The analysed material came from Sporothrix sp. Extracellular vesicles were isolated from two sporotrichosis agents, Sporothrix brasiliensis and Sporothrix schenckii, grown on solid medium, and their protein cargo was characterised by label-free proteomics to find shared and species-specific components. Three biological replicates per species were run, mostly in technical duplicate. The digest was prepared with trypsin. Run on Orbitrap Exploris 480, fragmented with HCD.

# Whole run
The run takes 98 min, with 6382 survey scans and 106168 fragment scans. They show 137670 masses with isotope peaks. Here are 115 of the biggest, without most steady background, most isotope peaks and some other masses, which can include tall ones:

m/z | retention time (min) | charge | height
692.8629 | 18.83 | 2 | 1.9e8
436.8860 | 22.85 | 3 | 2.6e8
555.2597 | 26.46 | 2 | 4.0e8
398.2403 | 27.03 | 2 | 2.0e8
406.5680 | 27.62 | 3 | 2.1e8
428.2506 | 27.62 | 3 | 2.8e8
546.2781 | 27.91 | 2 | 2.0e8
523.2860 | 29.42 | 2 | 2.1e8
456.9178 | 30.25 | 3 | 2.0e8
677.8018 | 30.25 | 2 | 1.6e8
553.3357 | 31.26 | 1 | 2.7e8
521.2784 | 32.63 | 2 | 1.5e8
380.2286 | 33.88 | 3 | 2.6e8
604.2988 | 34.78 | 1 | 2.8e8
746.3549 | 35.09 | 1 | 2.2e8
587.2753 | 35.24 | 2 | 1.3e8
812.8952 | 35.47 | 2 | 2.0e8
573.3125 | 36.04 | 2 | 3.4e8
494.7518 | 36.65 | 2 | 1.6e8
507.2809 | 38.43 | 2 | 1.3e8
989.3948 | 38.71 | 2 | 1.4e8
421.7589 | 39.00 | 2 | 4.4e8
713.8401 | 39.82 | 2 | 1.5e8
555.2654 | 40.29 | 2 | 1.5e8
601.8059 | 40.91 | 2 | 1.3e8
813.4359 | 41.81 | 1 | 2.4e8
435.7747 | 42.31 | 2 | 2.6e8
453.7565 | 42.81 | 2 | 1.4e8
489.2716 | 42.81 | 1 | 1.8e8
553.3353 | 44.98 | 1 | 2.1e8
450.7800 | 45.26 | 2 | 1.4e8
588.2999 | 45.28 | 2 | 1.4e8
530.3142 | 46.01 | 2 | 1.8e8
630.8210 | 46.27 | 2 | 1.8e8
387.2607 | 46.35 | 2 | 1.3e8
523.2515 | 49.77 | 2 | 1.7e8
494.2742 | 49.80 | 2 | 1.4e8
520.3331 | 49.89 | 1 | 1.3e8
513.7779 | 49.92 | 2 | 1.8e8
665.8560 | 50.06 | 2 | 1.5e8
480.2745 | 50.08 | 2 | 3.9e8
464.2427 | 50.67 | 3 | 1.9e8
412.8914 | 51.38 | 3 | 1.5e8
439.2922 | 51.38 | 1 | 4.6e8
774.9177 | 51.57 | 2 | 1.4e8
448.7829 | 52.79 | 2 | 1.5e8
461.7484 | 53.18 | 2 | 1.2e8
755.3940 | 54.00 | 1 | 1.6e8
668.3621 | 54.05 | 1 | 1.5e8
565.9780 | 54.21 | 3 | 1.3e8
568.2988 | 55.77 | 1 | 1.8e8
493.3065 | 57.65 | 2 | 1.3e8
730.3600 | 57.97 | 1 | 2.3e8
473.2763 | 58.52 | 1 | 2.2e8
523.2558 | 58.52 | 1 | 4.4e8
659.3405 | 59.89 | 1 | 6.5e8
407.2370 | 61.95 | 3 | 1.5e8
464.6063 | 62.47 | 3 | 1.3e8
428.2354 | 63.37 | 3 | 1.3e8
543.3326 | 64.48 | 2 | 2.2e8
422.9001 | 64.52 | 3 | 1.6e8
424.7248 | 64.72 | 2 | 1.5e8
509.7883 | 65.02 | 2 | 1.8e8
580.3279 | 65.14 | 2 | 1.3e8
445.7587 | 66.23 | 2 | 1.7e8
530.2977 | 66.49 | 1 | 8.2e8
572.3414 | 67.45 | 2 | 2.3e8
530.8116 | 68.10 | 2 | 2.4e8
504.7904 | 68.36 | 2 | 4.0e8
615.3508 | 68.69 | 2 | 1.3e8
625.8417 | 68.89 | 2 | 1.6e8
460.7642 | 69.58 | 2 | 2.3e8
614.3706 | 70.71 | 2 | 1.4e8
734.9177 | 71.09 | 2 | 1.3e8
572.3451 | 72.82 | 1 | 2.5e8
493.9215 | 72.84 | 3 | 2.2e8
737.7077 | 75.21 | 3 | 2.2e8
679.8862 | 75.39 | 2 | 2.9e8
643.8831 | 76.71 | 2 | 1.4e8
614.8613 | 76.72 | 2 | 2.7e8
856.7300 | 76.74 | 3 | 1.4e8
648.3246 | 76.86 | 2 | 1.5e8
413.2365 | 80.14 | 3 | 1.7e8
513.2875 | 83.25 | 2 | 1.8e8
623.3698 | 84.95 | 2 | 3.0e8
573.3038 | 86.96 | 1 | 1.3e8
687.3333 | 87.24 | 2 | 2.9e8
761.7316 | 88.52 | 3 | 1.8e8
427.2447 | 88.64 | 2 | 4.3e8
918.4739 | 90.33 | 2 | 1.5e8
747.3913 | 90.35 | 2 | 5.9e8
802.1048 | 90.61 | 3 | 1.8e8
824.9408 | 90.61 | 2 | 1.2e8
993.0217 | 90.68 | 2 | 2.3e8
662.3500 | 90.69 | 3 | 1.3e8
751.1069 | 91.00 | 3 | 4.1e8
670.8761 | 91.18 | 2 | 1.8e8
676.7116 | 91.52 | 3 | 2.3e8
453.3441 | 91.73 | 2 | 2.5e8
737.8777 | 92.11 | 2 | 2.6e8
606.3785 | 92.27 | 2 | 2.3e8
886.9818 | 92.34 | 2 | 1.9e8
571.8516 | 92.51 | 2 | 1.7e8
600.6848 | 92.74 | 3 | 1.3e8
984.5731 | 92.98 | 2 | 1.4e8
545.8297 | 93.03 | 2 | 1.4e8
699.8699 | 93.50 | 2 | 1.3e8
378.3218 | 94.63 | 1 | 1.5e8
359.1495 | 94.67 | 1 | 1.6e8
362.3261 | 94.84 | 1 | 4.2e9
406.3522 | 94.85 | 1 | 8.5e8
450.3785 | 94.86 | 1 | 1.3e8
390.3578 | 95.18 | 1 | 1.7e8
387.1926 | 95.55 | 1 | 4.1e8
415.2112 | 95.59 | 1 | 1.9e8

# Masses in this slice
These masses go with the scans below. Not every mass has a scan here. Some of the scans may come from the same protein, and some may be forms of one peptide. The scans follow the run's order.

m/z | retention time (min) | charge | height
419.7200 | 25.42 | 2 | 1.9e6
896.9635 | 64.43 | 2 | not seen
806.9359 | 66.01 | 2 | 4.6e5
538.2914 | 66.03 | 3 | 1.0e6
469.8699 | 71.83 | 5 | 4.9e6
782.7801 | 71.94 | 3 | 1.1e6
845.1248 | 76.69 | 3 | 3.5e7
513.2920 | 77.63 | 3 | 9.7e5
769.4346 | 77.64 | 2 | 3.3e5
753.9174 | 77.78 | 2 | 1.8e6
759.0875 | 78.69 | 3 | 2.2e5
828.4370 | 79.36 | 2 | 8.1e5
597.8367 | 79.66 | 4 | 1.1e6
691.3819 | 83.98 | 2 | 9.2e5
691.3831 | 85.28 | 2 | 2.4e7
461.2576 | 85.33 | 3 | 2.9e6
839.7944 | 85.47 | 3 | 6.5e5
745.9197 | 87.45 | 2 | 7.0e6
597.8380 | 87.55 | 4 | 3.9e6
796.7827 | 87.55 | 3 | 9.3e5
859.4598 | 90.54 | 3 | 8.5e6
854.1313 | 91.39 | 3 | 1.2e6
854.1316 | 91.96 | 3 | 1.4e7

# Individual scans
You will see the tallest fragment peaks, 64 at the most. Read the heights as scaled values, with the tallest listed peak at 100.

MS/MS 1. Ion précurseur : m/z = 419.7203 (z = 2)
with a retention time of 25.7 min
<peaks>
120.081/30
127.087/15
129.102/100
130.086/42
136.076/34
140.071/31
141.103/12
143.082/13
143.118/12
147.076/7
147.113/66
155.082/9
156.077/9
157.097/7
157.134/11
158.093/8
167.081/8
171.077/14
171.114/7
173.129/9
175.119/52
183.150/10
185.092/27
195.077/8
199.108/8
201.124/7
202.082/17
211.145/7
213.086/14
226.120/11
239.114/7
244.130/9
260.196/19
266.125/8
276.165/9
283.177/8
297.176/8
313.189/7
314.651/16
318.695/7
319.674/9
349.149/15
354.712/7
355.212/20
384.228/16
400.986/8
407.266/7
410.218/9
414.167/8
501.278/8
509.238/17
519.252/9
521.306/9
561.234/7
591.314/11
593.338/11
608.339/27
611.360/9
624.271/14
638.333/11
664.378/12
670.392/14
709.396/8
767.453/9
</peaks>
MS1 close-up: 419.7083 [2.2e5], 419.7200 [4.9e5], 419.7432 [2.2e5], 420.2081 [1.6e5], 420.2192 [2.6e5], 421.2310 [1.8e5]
Proposed peptides: {"ETSNFIK": 0.99}
From: Elongation factor 1-alpha (TEF1, A0ABP0B477, Sporothrix eucalyptigena)
Identified fragments: 147.113 = y1; 260.196 = y2; 407.266 = y3; 521.306 = y4; 608.339 = y5; 709.396 = y6; 129.102 = y1-H2O; 130.086 = y1-NH3; 591.314 = y5-NH3; 213.086 = b2-H2O; 414.167 = b4-H2O; 561.234 = b5-H2O; 349.149 = SNF internal; 120.081 = imm. F

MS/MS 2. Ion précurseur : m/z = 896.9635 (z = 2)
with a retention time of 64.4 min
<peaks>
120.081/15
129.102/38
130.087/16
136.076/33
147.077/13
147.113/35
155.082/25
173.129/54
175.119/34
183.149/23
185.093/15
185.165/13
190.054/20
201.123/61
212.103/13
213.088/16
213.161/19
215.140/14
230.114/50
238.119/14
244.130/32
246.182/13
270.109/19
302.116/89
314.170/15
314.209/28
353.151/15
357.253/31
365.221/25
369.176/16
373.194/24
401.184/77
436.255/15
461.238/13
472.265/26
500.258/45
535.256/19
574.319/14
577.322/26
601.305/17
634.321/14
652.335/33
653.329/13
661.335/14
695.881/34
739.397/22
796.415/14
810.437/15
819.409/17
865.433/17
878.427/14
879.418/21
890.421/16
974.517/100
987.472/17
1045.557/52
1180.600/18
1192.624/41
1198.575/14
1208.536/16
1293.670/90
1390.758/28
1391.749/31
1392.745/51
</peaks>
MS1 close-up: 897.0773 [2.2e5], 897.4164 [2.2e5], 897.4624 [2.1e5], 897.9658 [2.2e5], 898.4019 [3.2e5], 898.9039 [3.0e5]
Proposed peptides: {"PGM[+15.9949]VVTFAPSNVTTEVK": 0.95}
From: Elongation factor 1-alpha (TEF1, A0ABP0B477, Sporothrix eucalyptigena)
Identified fragments: 147.113 = y1; 246.182 = y2; 577.322 = y5; 974.517 = y9; 1045.557 = y10; 1192.624 = y11; 1293.670 = y12; 1392.745 = y13; 155.082 = b2; 302.116 = b3; 401.184 = b4; 500.258 = b5; 601.305 = b6; 819.409 = b8; 129.102 = y1-H2O; 130.087 = y1-NH3; 238.119 = b3-CH4SO; 436.255 = b5-CH4SO; 373.194 = a4; 173.129 = VT-CO internal; 185.093 = PS internal; 201.123 = VT internal; 120.081 = imm. F

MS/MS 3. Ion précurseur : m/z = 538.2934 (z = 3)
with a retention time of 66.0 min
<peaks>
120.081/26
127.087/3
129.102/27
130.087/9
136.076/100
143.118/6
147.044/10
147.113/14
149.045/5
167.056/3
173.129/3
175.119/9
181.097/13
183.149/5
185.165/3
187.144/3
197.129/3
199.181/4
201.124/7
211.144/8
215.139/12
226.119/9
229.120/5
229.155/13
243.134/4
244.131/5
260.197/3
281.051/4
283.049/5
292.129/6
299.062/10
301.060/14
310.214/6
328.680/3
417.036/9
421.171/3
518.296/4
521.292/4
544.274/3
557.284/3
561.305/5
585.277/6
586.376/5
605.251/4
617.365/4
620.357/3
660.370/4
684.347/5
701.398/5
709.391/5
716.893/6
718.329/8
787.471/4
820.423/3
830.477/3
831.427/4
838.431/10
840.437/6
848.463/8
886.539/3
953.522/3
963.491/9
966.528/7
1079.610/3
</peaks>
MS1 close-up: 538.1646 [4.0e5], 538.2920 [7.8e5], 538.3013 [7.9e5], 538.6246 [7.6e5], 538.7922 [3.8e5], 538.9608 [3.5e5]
Against scan 1, the neutral mass is about 774.43 Da heavier. Recurring here: scan 1's y1, y2 and y6.
Proposed peptides: {"YQEIIKETSNFIK": 0.99}
From: Elongation factor 1-alpha (TEF1, A0ABP0B477, Sporothrix eucalyptigena)
Identified fragments: 147.113 = y1; 260.197 = y2; 709.391 = y6; 838.431 = y7; 966.528 = y8; 1079.610 = y9; 292.129 = b2; 421.171 = b3; 129.102 = y1-H2O; 130.087 = y1-NH3; 820.423 = y7-H2O; 716.893 = y12-NH3²⁺; 120.081 = imm. F; 136.076 = imm. Y

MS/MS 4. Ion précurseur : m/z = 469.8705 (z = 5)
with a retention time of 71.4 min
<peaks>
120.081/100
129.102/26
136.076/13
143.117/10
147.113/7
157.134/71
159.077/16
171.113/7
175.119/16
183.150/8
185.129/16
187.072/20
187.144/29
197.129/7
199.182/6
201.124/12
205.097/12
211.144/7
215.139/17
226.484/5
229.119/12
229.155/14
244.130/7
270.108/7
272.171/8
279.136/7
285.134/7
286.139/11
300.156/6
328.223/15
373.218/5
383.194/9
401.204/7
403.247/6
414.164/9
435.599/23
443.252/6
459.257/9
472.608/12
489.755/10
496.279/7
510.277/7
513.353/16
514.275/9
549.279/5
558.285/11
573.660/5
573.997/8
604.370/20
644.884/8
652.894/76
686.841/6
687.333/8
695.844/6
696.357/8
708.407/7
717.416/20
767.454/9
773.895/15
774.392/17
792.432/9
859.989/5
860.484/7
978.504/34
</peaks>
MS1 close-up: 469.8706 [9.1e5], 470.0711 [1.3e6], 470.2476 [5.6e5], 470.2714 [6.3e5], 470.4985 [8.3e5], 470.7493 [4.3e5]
Proposed peptides: {"TLLDAIDAVEPPKRPTDKPLR": 0.90}
From: Elongation factor 1-alpha (TEF1, A0ABP0B477, Sporothrix eucalyptigena)
Identified fragments: 175.119 = y1; 513.353 = y4; 604.370 = y10²⁺; 403.247 = y10³⁺; 652.894 = y11²⁺; 435.599 = y11³⁺; 717.416 = y12²⁺; 859.989 = y15²⁺; 573.660 = y15³⁺; 215.139 = b2; 328.223 = b3; 443.252 = b4; 708.407 = y12-H2O²⁺; 197.129 = b2-H2O; 496.279 = b5-H2O; 187.144 = a2; 286.139 = DAV internal; 300.156 = LDA internal; 573.997 = y15³⁺ iso1; 860.484 = y15²⁺ iso1

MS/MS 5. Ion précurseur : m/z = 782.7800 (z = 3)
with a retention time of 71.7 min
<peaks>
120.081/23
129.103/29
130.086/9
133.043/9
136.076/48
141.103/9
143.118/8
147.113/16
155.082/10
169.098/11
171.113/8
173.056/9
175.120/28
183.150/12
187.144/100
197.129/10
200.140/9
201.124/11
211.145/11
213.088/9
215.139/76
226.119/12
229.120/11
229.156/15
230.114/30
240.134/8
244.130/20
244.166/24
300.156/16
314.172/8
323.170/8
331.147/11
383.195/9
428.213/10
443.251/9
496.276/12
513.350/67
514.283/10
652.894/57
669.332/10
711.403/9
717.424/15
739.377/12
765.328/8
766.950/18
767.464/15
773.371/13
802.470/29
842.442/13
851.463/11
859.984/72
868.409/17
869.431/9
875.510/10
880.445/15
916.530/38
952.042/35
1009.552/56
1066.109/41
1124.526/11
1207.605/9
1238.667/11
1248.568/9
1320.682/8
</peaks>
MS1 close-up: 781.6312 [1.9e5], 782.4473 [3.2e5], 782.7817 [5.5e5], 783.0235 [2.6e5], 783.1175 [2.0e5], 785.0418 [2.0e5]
Proposed peptides: {"TLLDAIDAVEPPKRPTDKPLR at M+1": 0.99}
From: Elongation factor 1-alpha (TEF1, A0ABP0B477, Sporothrix eucalyptigena)
Identified fragments: 175.120 = y1; 513.350 = y4; 652.894 = y11²⁺; 717.424 = y12²⁺; 766.950 = y13²⁺; 802.470 = y14²⁺; 859.984 = y15²⁺; 916.530 = y16²⁺; 952.042 = y17²⁺; 1009.552 = y18²⁺; 1066.109 = y19²⁺; 215.139 = b2; 443.251 = b4; 514.283 = b5; 851.463 = y15-NH3²⁺; 197.129 = b2-H2O; 496.276 = b5-H2O; 187.144 = a2; 143.118 = AV-CO internal; 171.113 = AV internal; 183.150 = PL-CO internal; 201.124 = LD-CO internal; 211.145 = PL internal; 229.120 = LD internal; 244.130 = DK internal; 300.156 = LDA internal

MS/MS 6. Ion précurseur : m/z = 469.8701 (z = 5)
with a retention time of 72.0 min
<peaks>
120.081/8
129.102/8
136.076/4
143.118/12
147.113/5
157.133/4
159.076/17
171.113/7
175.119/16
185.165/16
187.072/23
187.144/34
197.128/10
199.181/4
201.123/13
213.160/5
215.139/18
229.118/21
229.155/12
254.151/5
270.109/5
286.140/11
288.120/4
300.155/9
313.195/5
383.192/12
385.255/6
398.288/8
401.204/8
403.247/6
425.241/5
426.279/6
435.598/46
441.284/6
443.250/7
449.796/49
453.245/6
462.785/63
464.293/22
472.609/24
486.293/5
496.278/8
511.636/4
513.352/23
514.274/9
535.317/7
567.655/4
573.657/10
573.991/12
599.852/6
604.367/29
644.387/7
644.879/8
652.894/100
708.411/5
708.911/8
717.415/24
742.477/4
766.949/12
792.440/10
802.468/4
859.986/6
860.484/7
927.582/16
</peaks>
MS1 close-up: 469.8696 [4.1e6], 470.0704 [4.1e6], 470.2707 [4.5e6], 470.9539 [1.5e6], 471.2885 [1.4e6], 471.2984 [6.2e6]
The same precursor as scan 4. Shared peaks include that scan's y4, y10²⁺, y10³⁺, y11²⁺, y11³⁺, y12²⁺, y15²⁺ and y15³⁺.
Proposed peptides: {"TLLDAIDAVEPPKRPTDKPLR": 0.99}
From: Elongation factor 1-alpha (TEF1, A0ABP0B477, Sporothrix eucalyptigena)
Identified fragments: 175.119 = y1; 385.255 = y3; 513.352 = y4; 604.367 = y10²⁺; 403.247 = y10³⁺; 652.894 = y11²⁺; 435.598 = y11³⁺; 717.415 = y12²⁺; 766.949 = y13²⁺; 511.636 = y13³⁺; 802.468 = y14²⁺; 535.317 = y14³⁺; 859.986 = y15²⁺; 573.657 = y15³⁺; 215.139 = b2; 443.250 = b4; 644.387 = y11-NH3²⁺; 708.411 = y12-H2O²⁺; 197.128 = b2-H2O; 425.241 = b4-H2O; 496.278 = b5-H2O; 187.144 = a2; 143.118 = AV-CO internal; 159.076 = DA-CO internal; 171.113 = AV internal; 187.072 = DA internal; 201.123 = LD-CO internal; 229.118 = LD internal; 286.140 = DAV internal; 300.155 = LDA internal; 573.991 = y15³⁺ iso1; 708.911 = y12-H2O²⁺ iso1; 860.484 = y15²⁺ iso1

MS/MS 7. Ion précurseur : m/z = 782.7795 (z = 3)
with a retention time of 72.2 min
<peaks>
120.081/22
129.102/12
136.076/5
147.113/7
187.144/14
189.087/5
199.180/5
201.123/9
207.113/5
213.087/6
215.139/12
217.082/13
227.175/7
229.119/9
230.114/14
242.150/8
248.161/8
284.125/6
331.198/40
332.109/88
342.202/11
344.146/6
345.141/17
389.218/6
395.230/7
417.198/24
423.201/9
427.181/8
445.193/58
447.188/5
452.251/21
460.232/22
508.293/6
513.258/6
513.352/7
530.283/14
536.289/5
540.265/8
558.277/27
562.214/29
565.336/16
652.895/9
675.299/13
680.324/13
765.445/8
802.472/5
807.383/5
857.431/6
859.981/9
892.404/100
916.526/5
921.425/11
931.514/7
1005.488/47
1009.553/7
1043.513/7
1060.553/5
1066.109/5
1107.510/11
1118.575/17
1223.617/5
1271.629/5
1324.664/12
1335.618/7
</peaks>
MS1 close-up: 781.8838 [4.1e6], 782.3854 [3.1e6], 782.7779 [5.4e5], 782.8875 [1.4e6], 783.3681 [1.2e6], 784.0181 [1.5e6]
Proposed peptides: {"TLLDAIDAVEPPKRPTDKPLR at M+1": 0.90}
From: Elongation factor 1-alpha (TEF1, A0ABP0B477, Sporothrix eucalyptigena)
Identified fragments: 513.352 = y4; 652.895 = y11²⁺; 802.472 = y14²⁺; 859.981 = y15²⁺; 916.526 = y16²⁺; 1009.553 = y18²⁺; 1066.109 = y19²⁺; 215.139 = b2; 187.144 = a2

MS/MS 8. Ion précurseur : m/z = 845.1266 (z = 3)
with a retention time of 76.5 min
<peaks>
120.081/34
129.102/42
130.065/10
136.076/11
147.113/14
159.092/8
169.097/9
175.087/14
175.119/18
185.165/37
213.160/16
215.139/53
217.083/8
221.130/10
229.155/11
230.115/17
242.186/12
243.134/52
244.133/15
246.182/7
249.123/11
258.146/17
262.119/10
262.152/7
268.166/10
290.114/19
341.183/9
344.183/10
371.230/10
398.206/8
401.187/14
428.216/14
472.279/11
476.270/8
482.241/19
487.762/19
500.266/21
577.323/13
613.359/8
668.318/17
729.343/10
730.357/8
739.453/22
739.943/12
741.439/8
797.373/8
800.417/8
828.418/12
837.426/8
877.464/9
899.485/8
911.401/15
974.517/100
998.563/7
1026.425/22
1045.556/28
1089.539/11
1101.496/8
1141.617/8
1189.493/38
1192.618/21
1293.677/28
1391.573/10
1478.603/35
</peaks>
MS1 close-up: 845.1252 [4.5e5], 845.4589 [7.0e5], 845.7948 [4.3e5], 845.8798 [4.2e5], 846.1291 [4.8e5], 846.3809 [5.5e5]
Against scan 2, the neutral mass is about 740.45 Da heavier. Shared peaks include scan 2's y1, y2, y5, y9, y10, y11 and y12. Shifted by that mass: scan 2's b4 to 1141.617 (b11 here).
Proposed peptides: {"IETGVLKPGM[+15.9949]VVTFAPSNVTTEVK": 0.98}
From: Elongation factor 1-alpha (TEF1, A0ABP0B477, Sporothrix eucalyptigena)
Identified fragments: 147.113 = y1; 246.182 = y2; 476.270 = y4; 577.323 = y5; 877.464 = y8; 974.517 = y9; 487.762 = y9²⁺; 1045.556 = y10; 1192.618 = y11; 1293.677 = y12; 243.134 = b2; 344.183 = b3; 500.266 = b5; 613.359 = b6; 371.230 = b7²⁺; 1141.617 = b11; 129.102 = y1-H2O; 229.155 = y2-NH3; 215.139 = a2; 472.279 = a5; 169.097 = AP internal; 185.165 = VL-CO internal; 213.160 = VL internal; 221.130 = TF-CO internal; 242.186 = LK internal; 249.123 = TF internal; 258.146 = TGV internal; 398.206 = PSNV internal; 401.187 = PGM[+15.9949]V internal; 120.081 = imm. F

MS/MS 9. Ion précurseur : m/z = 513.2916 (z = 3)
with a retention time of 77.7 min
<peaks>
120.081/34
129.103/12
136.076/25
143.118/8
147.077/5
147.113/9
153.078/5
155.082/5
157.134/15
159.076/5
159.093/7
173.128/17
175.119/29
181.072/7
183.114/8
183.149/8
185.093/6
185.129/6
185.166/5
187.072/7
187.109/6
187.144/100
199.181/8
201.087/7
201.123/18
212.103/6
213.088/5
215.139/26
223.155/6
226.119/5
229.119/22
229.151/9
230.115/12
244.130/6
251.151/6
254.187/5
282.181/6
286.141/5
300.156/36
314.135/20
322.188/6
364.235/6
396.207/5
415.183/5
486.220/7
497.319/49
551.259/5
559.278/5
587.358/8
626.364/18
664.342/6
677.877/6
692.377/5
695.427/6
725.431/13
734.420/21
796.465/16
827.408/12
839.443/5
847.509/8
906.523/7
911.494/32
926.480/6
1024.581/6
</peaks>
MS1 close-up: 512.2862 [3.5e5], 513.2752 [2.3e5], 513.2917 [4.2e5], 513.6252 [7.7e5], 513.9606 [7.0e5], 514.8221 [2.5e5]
Proposed peptides: {"TLLDAIDAVEPPKR": 0.99}
From: Elongation factor 1-alpha (TEF1, A0ABP0B477, Sporothrix eucalyptigena)
Identified fragments: 175.119 = y1; 497.319 = y4; 626.364 = y5; 725.431 = y6; 796.465 = y7; 911.494 = y8; 1024.581 = y9; 215.139 = b2; 187.144 = a2; 286.141 = DAV internal; 300.156 = LDA internal; 415.183 = DAID internal

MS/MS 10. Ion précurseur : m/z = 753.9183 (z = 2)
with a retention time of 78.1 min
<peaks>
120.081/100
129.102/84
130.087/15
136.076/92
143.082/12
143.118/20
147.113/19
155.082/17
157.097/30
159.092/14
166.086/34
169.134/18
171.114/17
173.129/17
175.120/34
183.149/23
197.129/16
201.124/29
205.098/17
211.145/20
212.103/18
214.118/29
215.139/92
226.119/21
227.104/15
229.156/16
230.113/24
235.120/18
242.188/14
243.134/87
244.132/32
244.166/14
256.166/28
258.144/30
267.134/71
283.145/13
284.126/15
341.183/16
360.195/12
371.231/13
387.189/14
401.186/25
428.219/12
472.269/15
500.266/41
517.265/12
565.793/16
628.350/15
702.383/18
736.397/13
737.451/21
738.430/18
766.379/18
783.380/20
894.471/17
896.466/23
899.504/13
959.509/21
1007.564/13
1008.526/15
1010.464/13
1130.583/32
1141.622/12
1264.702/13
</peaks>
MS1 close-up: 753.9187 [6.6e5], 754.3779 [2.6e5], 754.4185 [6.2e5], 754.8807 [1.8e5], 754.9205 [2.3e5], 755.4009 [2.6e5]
Relative to scan 8, this peptide measures about 1026.54 Da lighter. Recurring here: that scan's b2, b5, b7²⁺ and b11. Moved by the same mass: that scan's y11 to 166.086 (y1 here), y12 to 267.134 (y2 here).
Proposed peptides: {"IETGVLKPGM[+15.9949]VVTF": 0.90, "IETGVLKP[+15.9949]GMVVTF": 0.05}
The site of the modification is ambiguous.
From: Elongation factor 1-alpha (TEF1, A0ABP0B477, Sporothrix eucalyptigena)
Identified fragments under the best match: 166.086 = y1; 267.134 = y2; 766.379 = y7; 894.471 = y8; 1007.564 = y9; 1264.702 = y12; 243.134 = b2; 500.266 = b5; 371.231 = b7²⁺; 1141.622 = b11; 702.383 = y7-CH4SO; 215.139 = a2; 258.144 = TGV internal; 387.189 = ETGV internal; 401.186 = PGM[+15.9949]V internal; 120.081 = imm. F

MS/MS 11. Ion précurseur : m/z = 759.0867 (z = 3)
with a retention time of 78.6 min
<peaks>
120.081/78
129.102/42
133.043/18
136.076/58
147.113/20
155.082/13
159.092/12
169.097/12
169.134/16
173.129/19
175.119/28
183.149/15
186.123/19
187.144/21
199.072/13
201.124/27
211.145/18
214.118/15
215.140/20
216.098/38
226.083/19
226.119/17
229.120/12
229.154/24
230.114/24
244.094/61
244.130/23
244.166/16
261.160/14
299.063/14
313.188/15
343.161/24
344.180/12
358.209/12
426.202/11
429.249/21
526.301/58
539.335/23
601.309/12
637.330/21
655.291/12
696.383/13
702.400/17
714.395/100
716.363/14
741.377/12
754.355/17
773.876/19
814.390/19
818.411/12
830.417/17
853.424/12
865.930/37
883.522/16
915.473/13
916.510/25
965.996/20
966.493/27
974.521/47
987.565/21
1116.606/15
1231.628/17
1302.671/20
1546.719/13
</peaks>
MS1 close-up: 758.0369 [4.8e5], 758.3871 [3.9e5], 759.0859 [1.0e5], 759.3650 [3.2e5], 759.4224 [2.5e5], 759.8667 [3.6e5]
Proposed peptides: {"TGVLKPGMVVTFAPSNVTTEVK": 0.45, "anything else": 0.55}
From: Elongation factor 1-alpha (TEF1, A0ABP0B477, Sporothrix eucalyptigena), if the peptide is right
Identified fragments: 147.113 = y1; 974.521 = y9; 883.522 = b9; 129.102 = y1-H2O; 229.154 = y2-NH3; 120.081 = imm. F

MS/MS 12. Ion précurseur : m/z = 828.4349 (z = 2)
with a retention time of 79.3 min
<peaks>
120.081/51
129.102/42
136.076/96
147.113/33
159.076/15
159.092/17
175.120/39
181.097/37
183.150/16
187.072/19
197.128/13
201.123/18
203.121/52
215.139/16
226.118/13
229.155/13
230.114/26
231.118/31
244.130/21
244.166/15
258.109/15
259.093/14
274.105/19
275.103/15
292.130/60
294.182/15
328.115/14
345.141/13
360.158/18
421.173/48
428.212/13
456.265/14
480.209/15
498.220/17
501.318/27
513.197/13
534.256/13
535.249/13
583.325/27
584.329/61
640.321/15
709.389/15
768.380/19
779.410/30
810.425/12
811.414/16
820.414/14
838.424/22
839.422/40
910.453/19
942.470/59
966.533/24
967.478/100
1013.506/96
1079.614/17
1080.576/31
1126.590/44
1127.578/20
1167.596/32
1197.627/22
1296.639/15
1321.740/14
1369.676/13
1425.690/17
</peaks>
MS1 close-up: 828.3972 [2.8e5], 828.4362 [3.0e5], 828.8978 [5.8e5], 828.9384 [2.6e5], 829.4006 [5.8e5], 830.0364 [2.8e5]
Against scan 3, this peptide measures about 43.00 Da heavier. Shared peaks include that scan's b2, b3, y1, y6 and y7.
Proposed peptides: {"YQEIIK[+43.0058]ETSNFIK": 0.55, "anything else": 0.45}
From: Elongation factor 1-alpha (TEF1, A0ABP0B477, Sporothrix eucalyptigena), if the peptide is right
Identified fragments: 147.113 = y1; 709.389 = y6; 838.424 = y7; 292.130 = b2; 421.173 = b3; 534.256 = b4; 129.102 = y1-H2O; 820.414 = y7-H2O; 275.103 = b2-NH3; 120.081 = imm. F; 136.076 = imm. Y

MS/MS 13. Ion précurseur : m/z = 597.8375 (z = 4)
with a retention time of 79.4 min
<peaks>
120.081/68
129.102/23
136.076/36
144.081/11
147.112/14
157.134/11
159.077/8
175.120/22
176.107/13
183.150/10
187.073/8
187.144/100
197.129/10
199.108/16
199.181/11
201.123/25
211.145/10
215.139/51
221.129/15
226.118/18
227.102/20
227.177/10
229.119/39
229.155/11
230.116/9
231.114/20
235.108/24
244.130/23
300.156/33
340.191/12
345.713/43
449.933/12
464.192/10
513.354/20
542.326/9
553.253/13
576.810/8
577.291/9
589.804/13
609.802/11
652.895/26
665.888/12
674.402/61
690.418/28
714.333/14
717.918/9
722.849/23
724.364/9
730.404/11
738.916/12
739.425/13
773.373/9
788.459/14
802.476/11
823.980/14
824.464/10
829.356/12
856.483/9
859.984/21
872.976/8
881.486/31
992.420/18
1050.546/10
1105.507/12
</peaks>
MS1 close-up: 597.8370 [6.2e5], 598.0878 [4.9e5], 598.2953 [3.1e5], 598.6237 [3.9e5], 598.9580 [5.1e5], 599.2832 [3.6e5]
Proposed peptides: {"TLLDAIDAVEPPK[+43.0058]RPTDKPLR": 0.35, "anything else": 0.65}
From: Elongation factor 1-alpha (TEF1, A0ABP0B477, Sporothrix eucalyptigena), if the peptide is right
Identified fragments: 175.120 = y1; 513.354 = y4; 674.402 = y11²⁺; 449.933 = y11³⁺; 738.916 = y12²⁺; 788.459 = y13²⁺; 823.980 = y14²⁺; 881.486 = y15²⁺; 215.139 = b2; 665.888 = y11-NH3²⁺; 730.404 = y12-NH3²⁺; 872.976 = y15-NH3²⁺; 197.129 = b2-H2O; 187.144 = a2; 300.156 = LDA internal

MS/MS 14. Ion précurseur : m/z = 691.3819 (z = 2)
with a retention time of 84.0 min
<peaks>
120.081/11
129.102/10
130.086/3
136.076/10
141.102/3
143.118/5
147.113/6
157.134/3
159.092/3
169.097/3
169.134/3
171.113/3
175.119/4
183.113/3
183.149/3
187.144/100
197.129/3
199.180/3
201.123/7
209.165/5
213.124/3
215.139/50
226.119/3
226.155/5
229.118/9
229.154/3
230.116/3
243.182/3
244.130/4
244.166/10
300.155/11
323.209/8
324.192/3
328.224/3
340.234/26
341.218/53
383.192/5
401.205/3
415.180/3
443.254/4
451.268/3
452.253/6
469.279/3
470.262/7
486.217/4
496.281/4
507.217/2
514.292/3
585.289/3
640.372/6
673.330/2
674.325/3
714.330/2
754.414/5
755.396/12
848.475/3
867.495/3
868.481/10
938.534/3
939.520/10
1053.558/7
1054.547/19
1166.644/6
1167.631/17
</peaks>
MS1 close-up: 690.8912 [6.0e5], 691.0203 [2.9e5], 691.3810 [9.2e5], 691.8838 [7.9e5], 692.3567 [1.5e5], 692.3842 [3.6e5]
Against scan 9, this peptide measures about 156.10 Da lighter. Recurring here: scan 9's b2. Shifted by that mass: that scan's y4 to 341.218 (y3 here), y5 to 470.262 (y4 here), y7 to 640.372 (y6 here), y8 to 755.396 (y7 here), y9 to 868.481 (y8 here).
Proposed peptides: {"TLLDAIDAVEPPK": 0.99}
From: Elongation factor 1-alpha (TEF1, A0ABP0B477, Sporothrix eucalyptigena)
Identified fragments: 147.113 = y1; 244.166 = y2; 341.218 = y3; 470.262 = y4; 640.372 = y6; 755.396 = y7; 868.481 = y8; 939.520 = y9; 1054.547 = y10; 1167.631 = y11; 215.139 = b2; 328.224 = b3; 443.254 = b4; 514.292 = b5; 129.102 = y1-H2O; 130.086 = y1-NH3; 226.155 = y2-H2O; 323.209 = y3-H2O; 324.192 = y3-NH3; 452.253 = y4-H2O; 197.129 = b2-H2O; 496.281 = b5-H2O; 187.144 = a2; 143.118 = AV-CO internal; 171.113 = AV internal; 201.123 = LD-CO internal; 229.118 = LD internal; 300.155 = LDA internal

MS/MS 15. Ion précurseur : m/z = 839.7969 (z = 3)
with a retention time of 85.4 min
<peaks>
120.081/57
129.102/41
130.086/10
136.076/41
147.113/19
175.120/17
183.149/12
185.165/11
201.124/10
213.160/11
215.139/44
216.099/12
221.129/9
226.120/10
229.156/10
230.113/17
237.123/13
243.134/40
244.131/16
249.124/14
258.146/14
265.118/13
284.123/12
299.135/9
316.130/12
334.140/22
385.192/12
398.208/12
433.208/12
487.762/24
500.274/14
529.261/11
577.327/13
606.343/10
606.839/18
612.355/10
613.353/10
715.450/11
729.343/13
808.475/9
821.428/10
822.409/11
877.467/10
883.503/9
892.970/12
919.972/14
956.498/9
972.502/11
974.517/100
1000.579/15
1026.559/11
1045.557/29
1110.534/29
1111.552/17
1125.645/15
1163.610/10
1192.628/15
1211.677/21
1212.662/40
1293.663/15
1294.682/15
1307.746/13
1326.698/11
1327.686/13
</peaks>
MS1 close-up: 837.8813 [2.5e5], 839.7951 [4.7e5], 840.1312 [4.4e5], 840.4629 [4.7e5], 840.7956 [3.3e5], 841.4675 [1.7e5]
Relative to scan 8, this peptide measures about 15.99 Da lighter. The peaks in common include scan 8's y1, y5, y8, y9, y9²⁺, y10, y11 and y12. Moved by the same mass: that scan's b11 to 1125.645.
Proposed peptides: {"IETGVLKPGMVVTFAPSNVTTEVK": 0.99}
From: Elongation factor 1-alpha (TEF1, A0ABP0B477, Sporothrix eucalyptigena)
Identified fragments: 147.113 = y1; 577.327 = y5; 877.467 = y8; 974.517 = y9; 487.762 = y9²⁺; 1045.557 = y10; 1192.628 = y11; 1293.663 = y12; 243.134 = b2; 500.274 = b5; 613.353 = b6; 1026.559 = b10; 1125.645 = b11; 129.102 = y1-H2O; 130.086 = y1-NH3; 229.156 = y2-NH3; 956.498 = y9-H2O; 1307.746 = b13-H2O; 215.139 = a2; 185.165 = VL-CO internal; 201.124 = VT internal; 213.160 = VL internal; 221.129 = TF-CO internal; 249.124 = TF internal; 258.146 = TGV internal; 299.135 = PSN internal; 385.192 = PGMV internal; 398.208 = PSNV internal; 120.081 = imm. F

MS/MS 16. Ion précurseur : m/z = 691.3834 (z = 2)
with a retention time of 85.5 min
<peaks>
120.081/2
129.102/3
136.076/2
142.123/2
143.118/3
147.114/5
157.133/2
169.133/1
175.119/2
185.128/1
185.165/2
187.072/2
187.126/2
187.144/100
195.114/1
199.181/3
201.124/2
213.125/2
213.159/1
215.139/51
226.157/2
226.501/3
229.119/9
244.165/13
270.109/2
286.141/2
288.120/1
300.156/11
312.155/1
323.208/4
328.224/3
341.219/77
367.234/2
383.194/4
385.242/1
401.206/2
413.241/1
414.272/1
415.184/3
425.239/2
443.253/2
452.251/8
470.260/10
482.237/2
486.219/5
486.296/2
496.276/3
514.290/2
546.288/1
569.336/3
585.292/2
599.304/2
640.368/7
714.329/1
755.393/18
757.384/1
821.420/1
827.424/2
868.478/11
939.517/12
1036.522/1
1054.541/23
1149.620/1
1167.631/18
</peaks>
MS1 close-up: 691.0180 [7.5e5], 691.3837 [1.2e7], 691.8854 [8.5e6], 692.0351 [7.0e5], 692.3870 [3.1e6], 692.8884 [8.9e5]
The same precursor as scan 14, but 2 min later. Shared peaks include scan 14's y3, y4, y6, y7, y8, y9, y10 and y11.
Proposed peptides: {"TLLDAIDAVEPPK": 0.99}
From: Elongation factor 1-alpha (TEF1, A0ABP0B477, Sporothrix eucalyptigena)
Identified fragments: 147.114 = y1; 244.165 = y2; 341.219 = y3; 470.260 = y4; 569.336 = y5; 640.368 = y6; 755.393 = y7; 868.478 = y8; 939.517 = y9; 1054.541 = y10; 1167.631 = y11; 215.139 = b2; 328.224 = b3; 443.253 = b4; 514.290 = b5; 129.102 = y1-H2O; 226.157 = y2-H2O; 323.208 = y3-H2O; 452.251 = y4-H2O; 1036.522 = y10-H2O; 1149.620 = y11-H2O; 425.239 = b4-H2O; 496.276 = b5-H2O; 187.144 = a2; 486.296 = a5; 157.133 = AI-CO internal; 185.128 = AI internal; 187.072 = DA internal; 195.114 = PP internal; 201.124 = LD-CO internal; 229.119 = LD internal; 286.141 = DAV internal; 300.156 = LDA internal; 413.241 = LLDA internal; 415.184 = DAID internal

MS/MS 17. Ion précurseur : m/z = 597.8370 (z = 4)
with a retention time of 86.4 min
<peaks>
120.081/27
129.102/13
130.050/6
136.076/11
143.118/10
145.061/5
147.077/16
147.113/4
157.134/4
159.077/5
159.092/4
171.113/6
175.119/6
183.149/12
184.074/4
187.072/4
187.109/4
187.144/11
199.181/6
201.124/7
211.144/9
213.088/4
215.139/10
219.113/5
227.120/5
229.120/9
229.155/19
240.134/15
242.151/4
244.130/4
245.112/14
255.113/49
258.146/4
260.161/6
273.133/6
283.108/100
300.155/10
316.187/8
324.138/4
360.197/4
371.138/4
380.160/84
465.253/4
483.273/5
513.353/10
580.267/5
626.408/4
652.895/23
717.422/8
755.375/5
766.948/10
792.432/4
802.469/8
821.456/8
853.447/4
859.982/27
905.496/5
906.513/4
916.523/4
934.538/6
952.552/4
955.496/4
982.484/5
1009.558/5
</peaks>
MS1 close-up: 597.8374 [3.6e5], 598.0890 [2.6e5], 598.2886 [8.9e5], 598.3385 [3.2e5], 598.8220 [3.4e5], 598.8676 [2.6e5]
Relative to scan 4, the neutral mass is about 43.00 Da heavier. The peaks in common include that scan's y1, y4, y11²⁺, y12²⁺ and y15²⁺. Shifted by that mass: scan 4's b2 to 258.146.
Proposed peptides: {"[+43.0058]-TLLDAIDAVEPPKRPTDKPLR": 0.85, "anything else": 0.15}
From: Elongation factor 1-alpha (TEF1, A0ABP0B477, Sporothrix eucalyptigena)
Identified fragments: 175.119 = y1; 513.353 = y4; 652.895 = y11²⁺; 717.422 = y12²⁺; 766.948 = y13²⁺; 802.469 = y14²⁺; 859.982 = y15²⁺; 916.523 = y16²⁺; 1009.558 = y18²⁺; 145.061 = b1; 258.146 = b2; 240.134 = b2-H2O; 821.456 = b15-H2O²⁺; 300.155 = LDA internal

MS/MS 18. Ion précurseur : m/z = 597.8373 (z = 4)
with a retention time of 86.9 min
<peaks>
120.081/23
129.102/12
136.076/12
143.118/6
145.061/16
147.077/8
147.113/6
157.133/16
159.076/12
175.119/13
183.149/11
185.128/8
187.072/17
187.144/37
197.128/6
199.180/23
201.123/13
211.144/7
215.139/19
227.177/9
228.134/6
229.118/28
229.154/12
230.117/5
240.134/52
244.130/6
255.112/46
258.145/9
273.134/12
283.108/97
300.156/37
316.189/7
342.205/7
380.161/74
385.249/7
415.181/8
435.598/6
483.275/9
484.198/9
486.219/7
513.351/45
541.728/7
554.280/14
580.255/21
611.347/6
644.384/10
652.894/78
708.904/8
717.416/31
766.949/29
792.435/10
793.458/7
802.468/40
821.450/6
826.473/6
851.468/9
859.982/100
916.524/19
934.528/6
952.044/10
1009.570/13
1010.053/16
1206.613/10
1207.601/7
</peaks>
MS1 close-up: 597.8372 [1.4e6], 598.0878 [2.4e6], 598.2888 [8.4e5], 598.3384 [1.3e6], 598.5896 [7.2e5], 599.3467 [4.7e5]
The same precursor as scan 17. Recurring here: scan 17's y1, y4, y11²⁺, y12²⁺, y13²⁺, y14²⁺, y15²⁺ and y16²⁺.
Proposed peptides: {"[+43.0058]-TLLDAIDAVEPPKRPTDKPLR": 0.85, "anything else": 0.15}
From: Elongation factor 1-alpha (TEF1, A0ABP0B477, Sporothrix eucalyptigena)
Identified fragments: 175.119 = y1; 513.351 = y4; 826.473 = y7; 652.894 = y11²⁺; 435.598 = y11³⁺; 717.416 = y12²⁺; 766.949 = y13²⁺; 802.468 = y14²⁺; 859.982 = y15²⁺; 916.524 = y16²⁺; 611.347 = y16³⁺; 952.044 = y17²⁺; 145.061 = b1; 258.145 = b2; 483.275 = y8-NH3²⁺; 644.384 = y11-NH3²⁺; 708.904 = y12-NH3²⁺; 793.458 = y14-H2O²⁺; 851.468 = y15-NH3²⁺; 240.134 = b2-H2O; 821.450 = b15-H2O²⁺; 157.133 = AI-CO internal; 159.076 = DA-CO internal; 183.149 = PL-CO internal; 185.128 = AI internal; 187.072 = DA internal; 199.180 = LL-CO internal; 201.123 = LD-CO internal; 211.144 = PL internal; 227.177 = LL internal; 229.118 = LD internal; 244.130 = DK internal; 300.156 = LDA internal; 342.205 = LLD internal; 415.181 = DAID internal

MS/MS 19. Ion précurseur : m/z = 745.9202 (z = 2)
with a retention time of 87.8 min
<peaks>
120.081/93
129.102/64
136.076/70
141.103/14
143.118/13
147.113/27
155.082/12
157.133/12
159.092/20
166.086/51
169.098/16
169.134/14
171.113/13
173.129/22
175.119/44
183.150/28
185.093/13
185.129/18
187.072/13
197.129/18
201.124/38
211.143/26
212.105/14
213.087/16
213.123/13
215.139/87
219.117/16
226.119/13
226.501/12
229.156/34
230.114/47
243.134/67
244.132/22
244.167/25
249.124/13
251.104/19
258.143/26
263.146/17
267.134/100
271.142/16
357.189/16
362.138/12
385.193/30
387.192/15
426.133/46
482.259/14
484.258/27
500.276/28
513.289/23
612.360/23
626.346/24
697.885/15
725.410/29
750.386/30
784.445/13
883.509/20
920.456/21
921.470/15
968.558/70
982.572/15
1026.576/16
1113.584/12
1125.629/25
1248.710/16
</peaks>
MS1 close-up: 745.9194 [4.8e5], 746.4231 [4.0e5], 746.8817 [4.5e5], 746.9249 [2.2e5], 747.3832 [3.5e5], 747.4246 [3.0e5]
Against scan 10, this peptide measures about 16.00 Da lighter. Shared peaks include scan 10's b2, b5, y1 and y2. Shifted by that mass: scan 10's b11 to 1125.629, y7 to 750.386, y12 to 1248.710.
Proposed peptides: {"IETGVLKPGMVVTF": 0.99}
From: Elongation factor 1-alpha (TEF1, A0ABP0B477, Sporothrix eucalyptigena)
Identified fragments: 166.086 = y1; 267.134 = y2; 750.386 = y7; 1248.710 = y12; 243.134 = b2; 500.276 = b5; 1026.576 = b10; 1125.629 = b11; 249.124 = y2-H2O; 482.259 = b5-H2O; 215.139 = a2; 258.143 = TGV internal; 385.193 = PGMV internal; 484.258 = PGMVV internal; 120.081 = imm. F

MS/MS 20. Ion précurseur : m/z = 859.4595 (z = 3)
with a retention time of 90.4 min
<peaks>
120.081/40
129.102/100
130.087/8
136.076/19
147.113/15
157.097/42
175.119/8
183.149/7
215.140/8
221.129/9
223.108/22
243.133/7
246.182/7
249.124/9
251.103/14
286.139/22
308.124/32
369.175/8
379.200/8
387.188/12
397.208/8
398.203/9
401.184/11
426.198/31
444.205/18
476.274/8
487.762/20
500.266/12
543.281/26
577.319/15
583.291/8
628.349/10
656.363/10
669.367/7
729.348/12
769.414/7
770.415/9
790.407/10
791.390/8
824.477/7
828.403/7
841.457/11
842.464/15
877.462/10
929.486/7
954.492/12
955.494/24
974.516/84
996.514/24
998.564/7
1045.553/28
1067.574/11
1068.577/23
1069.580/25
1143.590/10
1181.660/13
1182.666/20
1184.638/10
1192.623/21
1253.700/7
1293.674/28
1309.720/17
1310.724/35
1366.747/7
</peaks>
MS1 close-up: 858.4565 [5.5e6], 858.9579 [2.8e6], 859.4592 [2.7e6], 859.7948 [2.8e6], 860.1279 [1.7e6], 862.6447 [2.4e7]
Relative to scan 8, this peptide measures about 43.00 Da heavier. Shared peaks include that scan's y4, y5, y8, y9, y9²⁺, y10, y11 and y12. Moved by the same mass: scan 8's b2 to 286.139, b3 to 387.188, b6 to 656.363, b11 to 1184.638.
Proposed peptides: {"[+43.0058]-IETGVLKPGM[+15.9949]VVTFAPSNVTTEVK": 0.80, "[+43.0058]-IETGVLKP[+15.9949]GMVVTFAPSNVTTEVK": 0.10}
The site of the modification is ambiguous.
From: Elongation factor 1-alpha (TEF1, A0ABP0B477, Sporothrix eucalyptigena)
Identified fragments under the best match: 147.113 = y1; 246.182 = y2; 476.274 = y4; 577.319 = y5; 877.462 = y8; 974.516 = y9; 487.762 = y9²⁺; 1045.553 = y10; 1192.623 = y11; 1293.674 = y12; 157.097 = b1; 286.139 = b2; 387.188 = b3; 444.205 = b4; 543.281 = b5; 656.363 = b6; 1184.638 = b11; 130.087 = y1-NH3; 369.175 = b3-H2O; 426.198 = b4-H2O; 1366.747 = b13-H2O; 841.457 = b16-H2O²⁺; 129.102 = a1; 221.129 = TF-CO internal; 249.124 = TF internal; 398.203 = PSNV internal; 401.184 = PGM[+15.9949]V internal; 120.081 = imm. F

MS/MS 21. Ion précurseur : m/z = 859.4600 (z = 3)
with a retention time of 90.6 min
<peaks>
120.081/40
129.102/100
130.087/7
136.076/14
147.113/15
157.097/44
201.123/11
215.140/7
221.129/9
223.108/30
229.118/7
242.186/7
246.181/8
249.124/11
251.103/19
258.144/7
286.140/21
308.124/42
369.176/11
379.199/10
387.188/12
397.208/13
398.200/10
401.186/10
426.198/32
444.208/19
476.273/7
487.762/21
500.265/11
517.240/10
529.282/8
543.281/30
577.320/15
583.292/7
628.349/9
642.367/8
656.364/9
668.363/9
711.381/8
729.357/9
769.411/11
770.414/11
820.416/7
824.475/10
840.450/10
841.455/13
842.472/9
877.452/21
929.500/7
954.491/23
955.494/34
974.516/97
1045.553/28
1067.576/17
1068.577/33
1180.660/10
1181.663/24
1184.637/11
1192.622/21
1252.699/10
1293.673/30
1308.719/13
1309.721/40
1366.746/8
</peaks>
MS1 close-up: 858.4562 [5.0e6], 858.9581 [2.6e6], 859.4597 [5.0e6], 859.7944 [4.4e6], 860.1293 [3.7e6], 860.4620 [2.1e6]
Compared with scan 8, this peptide measures about 43.00 Da heavier. Recurring here: that scan's y2, y4, y5, y9, y9²⁺, y10, y11 and y12. Shifted by that mass: scan 8's b2 to 286.140, b3 to 387.188, b6 to 656.364, b11 to 1184.637.
Proposed peptides: {"[+43.0058]-IETGVLKPGM[+15.9949]VVTFAPSNVTTEVK": 0.80, "[+43.0058]-IETGVLKP[+15.9949]GMVVTFAPSNVTTEVK": 0.05}
The site of the modification is ambiguous.
From: Elongation factor 1-alpha (TEF1, A0ABP0B477, Sporothrix eucalyptigena)
Identified fragments under the best match: 147.113 = y1; 246.181 = y2; 476.273 = y4; 577.320 = y5; 974.516 = y9; 487.762 = y9²⁺; 1045.553 = y10; 1192.622 = y11; 1293.673 = y12; 157.097 = b1; 286.140 = b2; 387.188 = b3; 444.208 = b4; 543.281 = b5; 656.364 = b6; 1184.637 = b11; 130.087 = y1-NH3; 369.176 = b3-H2O; 426.198 = b4-H2O; 1366.746 = b13-H2O; 841.455 = b16-H2O²⁺; 129.102 = a1; 258.144 = a2; 201.123 = VT internal; 221.129 = TF-CO internal; 229.118 = EV internal; 242.186 = LK internal; 249.124 = TF internal; 401.186 = PGM[+15.9949]V internal; 120.081 = imm. F

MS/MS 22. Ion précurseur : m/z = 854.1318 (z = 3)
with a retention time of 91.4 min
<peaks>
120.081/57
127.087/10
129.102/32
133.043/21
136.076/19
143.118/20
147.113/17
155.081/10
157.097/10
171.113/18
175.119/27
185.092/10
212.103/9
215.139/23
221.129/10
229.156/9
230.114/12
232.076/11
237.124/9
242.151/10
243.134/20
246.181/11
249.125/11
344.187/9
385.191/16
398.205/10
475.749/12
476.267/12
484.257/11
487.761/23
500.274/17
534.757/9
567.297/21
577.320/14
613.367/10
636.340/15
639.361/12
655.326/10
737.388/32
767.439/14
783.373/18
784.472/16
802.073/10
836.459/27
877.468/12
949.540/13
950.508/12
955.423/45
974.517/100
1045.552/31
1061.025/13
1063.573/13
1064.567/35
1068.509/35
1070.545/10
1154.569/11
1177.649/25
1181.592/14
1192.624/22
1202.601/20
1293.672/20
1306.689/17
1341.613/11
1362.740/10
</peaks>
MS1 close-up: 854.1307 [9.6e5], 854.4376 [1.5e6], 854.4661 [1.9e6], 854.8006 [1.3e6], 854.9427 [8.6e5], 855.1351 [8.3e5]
Proposed peptides: unknown

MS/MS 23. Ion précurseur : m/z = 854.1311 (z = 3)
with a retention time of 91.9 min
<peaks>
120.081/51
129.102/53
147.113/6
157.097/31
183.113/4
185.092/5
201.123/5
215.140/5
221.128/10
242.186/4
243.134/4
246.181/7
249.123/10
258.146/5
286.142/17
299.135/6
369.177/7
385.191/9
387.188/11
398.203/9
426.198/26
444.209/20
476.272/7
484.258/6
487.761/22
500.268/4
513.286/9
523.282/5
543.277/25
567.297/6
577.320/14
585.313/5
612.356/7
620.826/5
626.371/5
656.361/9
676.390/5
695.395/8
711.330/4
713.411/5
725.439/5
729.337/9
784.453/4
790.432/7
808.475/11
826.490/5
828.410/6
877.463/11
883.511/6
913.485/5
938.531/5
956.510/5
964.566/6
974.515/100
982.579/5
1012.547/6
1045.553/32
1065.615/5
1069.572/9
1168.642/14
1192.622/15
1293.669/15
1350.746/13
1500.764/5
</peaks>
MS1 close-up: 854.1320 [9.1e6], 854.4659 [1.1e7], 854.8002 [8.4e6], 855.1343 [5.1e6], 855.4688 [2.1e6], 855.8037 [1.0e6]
Against scan 15, this peptide measures about 43.00 Da heavier. Recurring here: scan 15's y1, y5, y8, y9, y9²⁺, y10, y11 and y12. Moved by the same mass: scan 15's b2 to 286.142, b5 to 543.277, b6 to 656.361, b10 to 1069.572, b11 to 1168.642.
Proposed peptides: {"[+43.0058]-IETGVLKPGMVVTFAPSNVTTEVK": 0.90}
From: Elongation factor 1-alpha (TEF1, A0ABP0B477, Sporothrix eucalyptigena)
Identified fragments: 147.113 = y1; 246.181 = y2; 476.272 = y4; 577.320 = y5; 676.390 = y6; 790.432 = y7; 877.463 = y8; 974.515 = y9; 487.761 = y9²⁺; 1045.553 = y10; 523.282 = y10²⁺; 1192.622 = y11; 1293.669 = y12; 157.097 = b1; 286.142 = b2; 387.188 = b3; 444.209 = b4; 543.277 = b5; 656.361 = b6; 784.453 = b7; 938.531 = b9; 1069.572 = b10; 1168.642 = b11; 956.510 = y9-H2O; 369.177 = b3-H2O; 426.198 = b4-H2O; 1350.746 = b13-H2O; 129.102 = a1; 258.146 = a2; 183.113 = VT-H2O internal; 185.092 = PS internal; 201.123 = VT internal; 221.128 = TF-CO internal; 242.186 = LK internal; 249.123 = TF internal; 299.135 = PSN internal; 385.191 = PGMV internal; 398.203 = PSNV internal; 484.258 = PGMVV internal; 120.081 = imm. F

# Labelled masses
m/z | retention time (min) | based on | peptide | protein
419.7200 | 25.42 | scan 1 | ETSNFIK | TEF1
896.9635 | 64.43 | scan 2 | PGM[+15.9949]VVTFAPSNVTTEVK | TEF1
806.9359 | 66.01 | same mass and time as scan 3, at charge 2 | YQEIIKETSNFIK | TEF1
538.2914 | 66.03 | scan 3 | YQEIIKETSNFIK | TEF1
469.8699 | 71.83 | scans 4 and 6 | TLLDAIDAVEPPKRPTDKPLR | TEF1
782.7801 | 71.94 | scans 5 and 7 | TLLDAIDAVEPPKRPTDKPLR at M+1 | TEF1
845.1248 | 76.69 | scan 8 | IETGVLKPGM[+15.9949]VVTFAPSNVTTEVK | TEF1
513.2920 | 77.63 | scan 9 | TLLDAIDAVEPPKR | TEF1
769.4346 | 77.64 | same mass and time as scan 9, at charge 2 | TLLDAIDAVEPPKR | TEF1
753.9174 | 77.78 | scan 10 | IETGVLKPGM[+15.9949]VVTF (site uncertain) | TEF1
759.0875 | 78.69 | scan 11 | TGVLKPGMVVTFAPSNVTTEVK (only a guess) | TEF1, if the peptide is right
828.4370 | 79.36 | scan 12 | YQEIIK[+43.0058]ETSNFIK (uncertain) | TEF1, if the peptide is right
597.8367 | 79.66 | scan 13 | TLLDAIDAVEPPK[+43.0058]RPTDKPLR (only a guess) | TEF1, if the peptide is right
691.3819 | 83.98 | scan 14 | TLLDAIDAVEPPK | TEF1
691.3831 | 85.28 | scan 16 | TLLDAIDAVEPPK | TEF1
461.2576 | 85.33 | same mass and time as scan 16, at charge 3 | TLLDAIDAVEPPK | TEF1
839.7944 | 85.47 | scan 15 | IETGVLKPGMVVTFAPSNVTTEVK | TEF1
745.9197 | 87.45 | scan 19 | IETGVLKPGMVVTF | TEF1
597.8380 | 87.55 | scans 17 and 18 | [+43.0058]-TLLDAIDAVEPPKRPTDKPLR | TEF1
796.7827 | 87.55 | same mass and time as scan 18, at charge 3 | [+43.0058]-TLLDAIDAVEPPKRPTDKPLR | TEF1
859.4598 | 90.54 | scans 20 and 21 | [+43.0058]-IETGVLKPGM[+15.9949]VVTFAPSNVTTEVK (site uncertain) | TEF1
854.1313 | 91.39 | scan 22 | unknown | -
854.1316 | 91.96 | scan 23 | [+43.0058]-IETGVLKPGMVVTFAPSNVTTEVK | TEF1

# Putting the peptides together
- Scans 1, 2, 3, 4, 5, 6, 7, 8, 9, 10, 14, 15, 16, 17, 18, 19, 20, 21 and 23: 8 peptides of Elongation factor 1-alpha (TEF1, A0ABP0B477, Sporothrix eucalyptigena). These scans cover residues 166-178, 226-246 and 266-289 of its 460 residues. Scans 11, 12 and 13 may belong here too.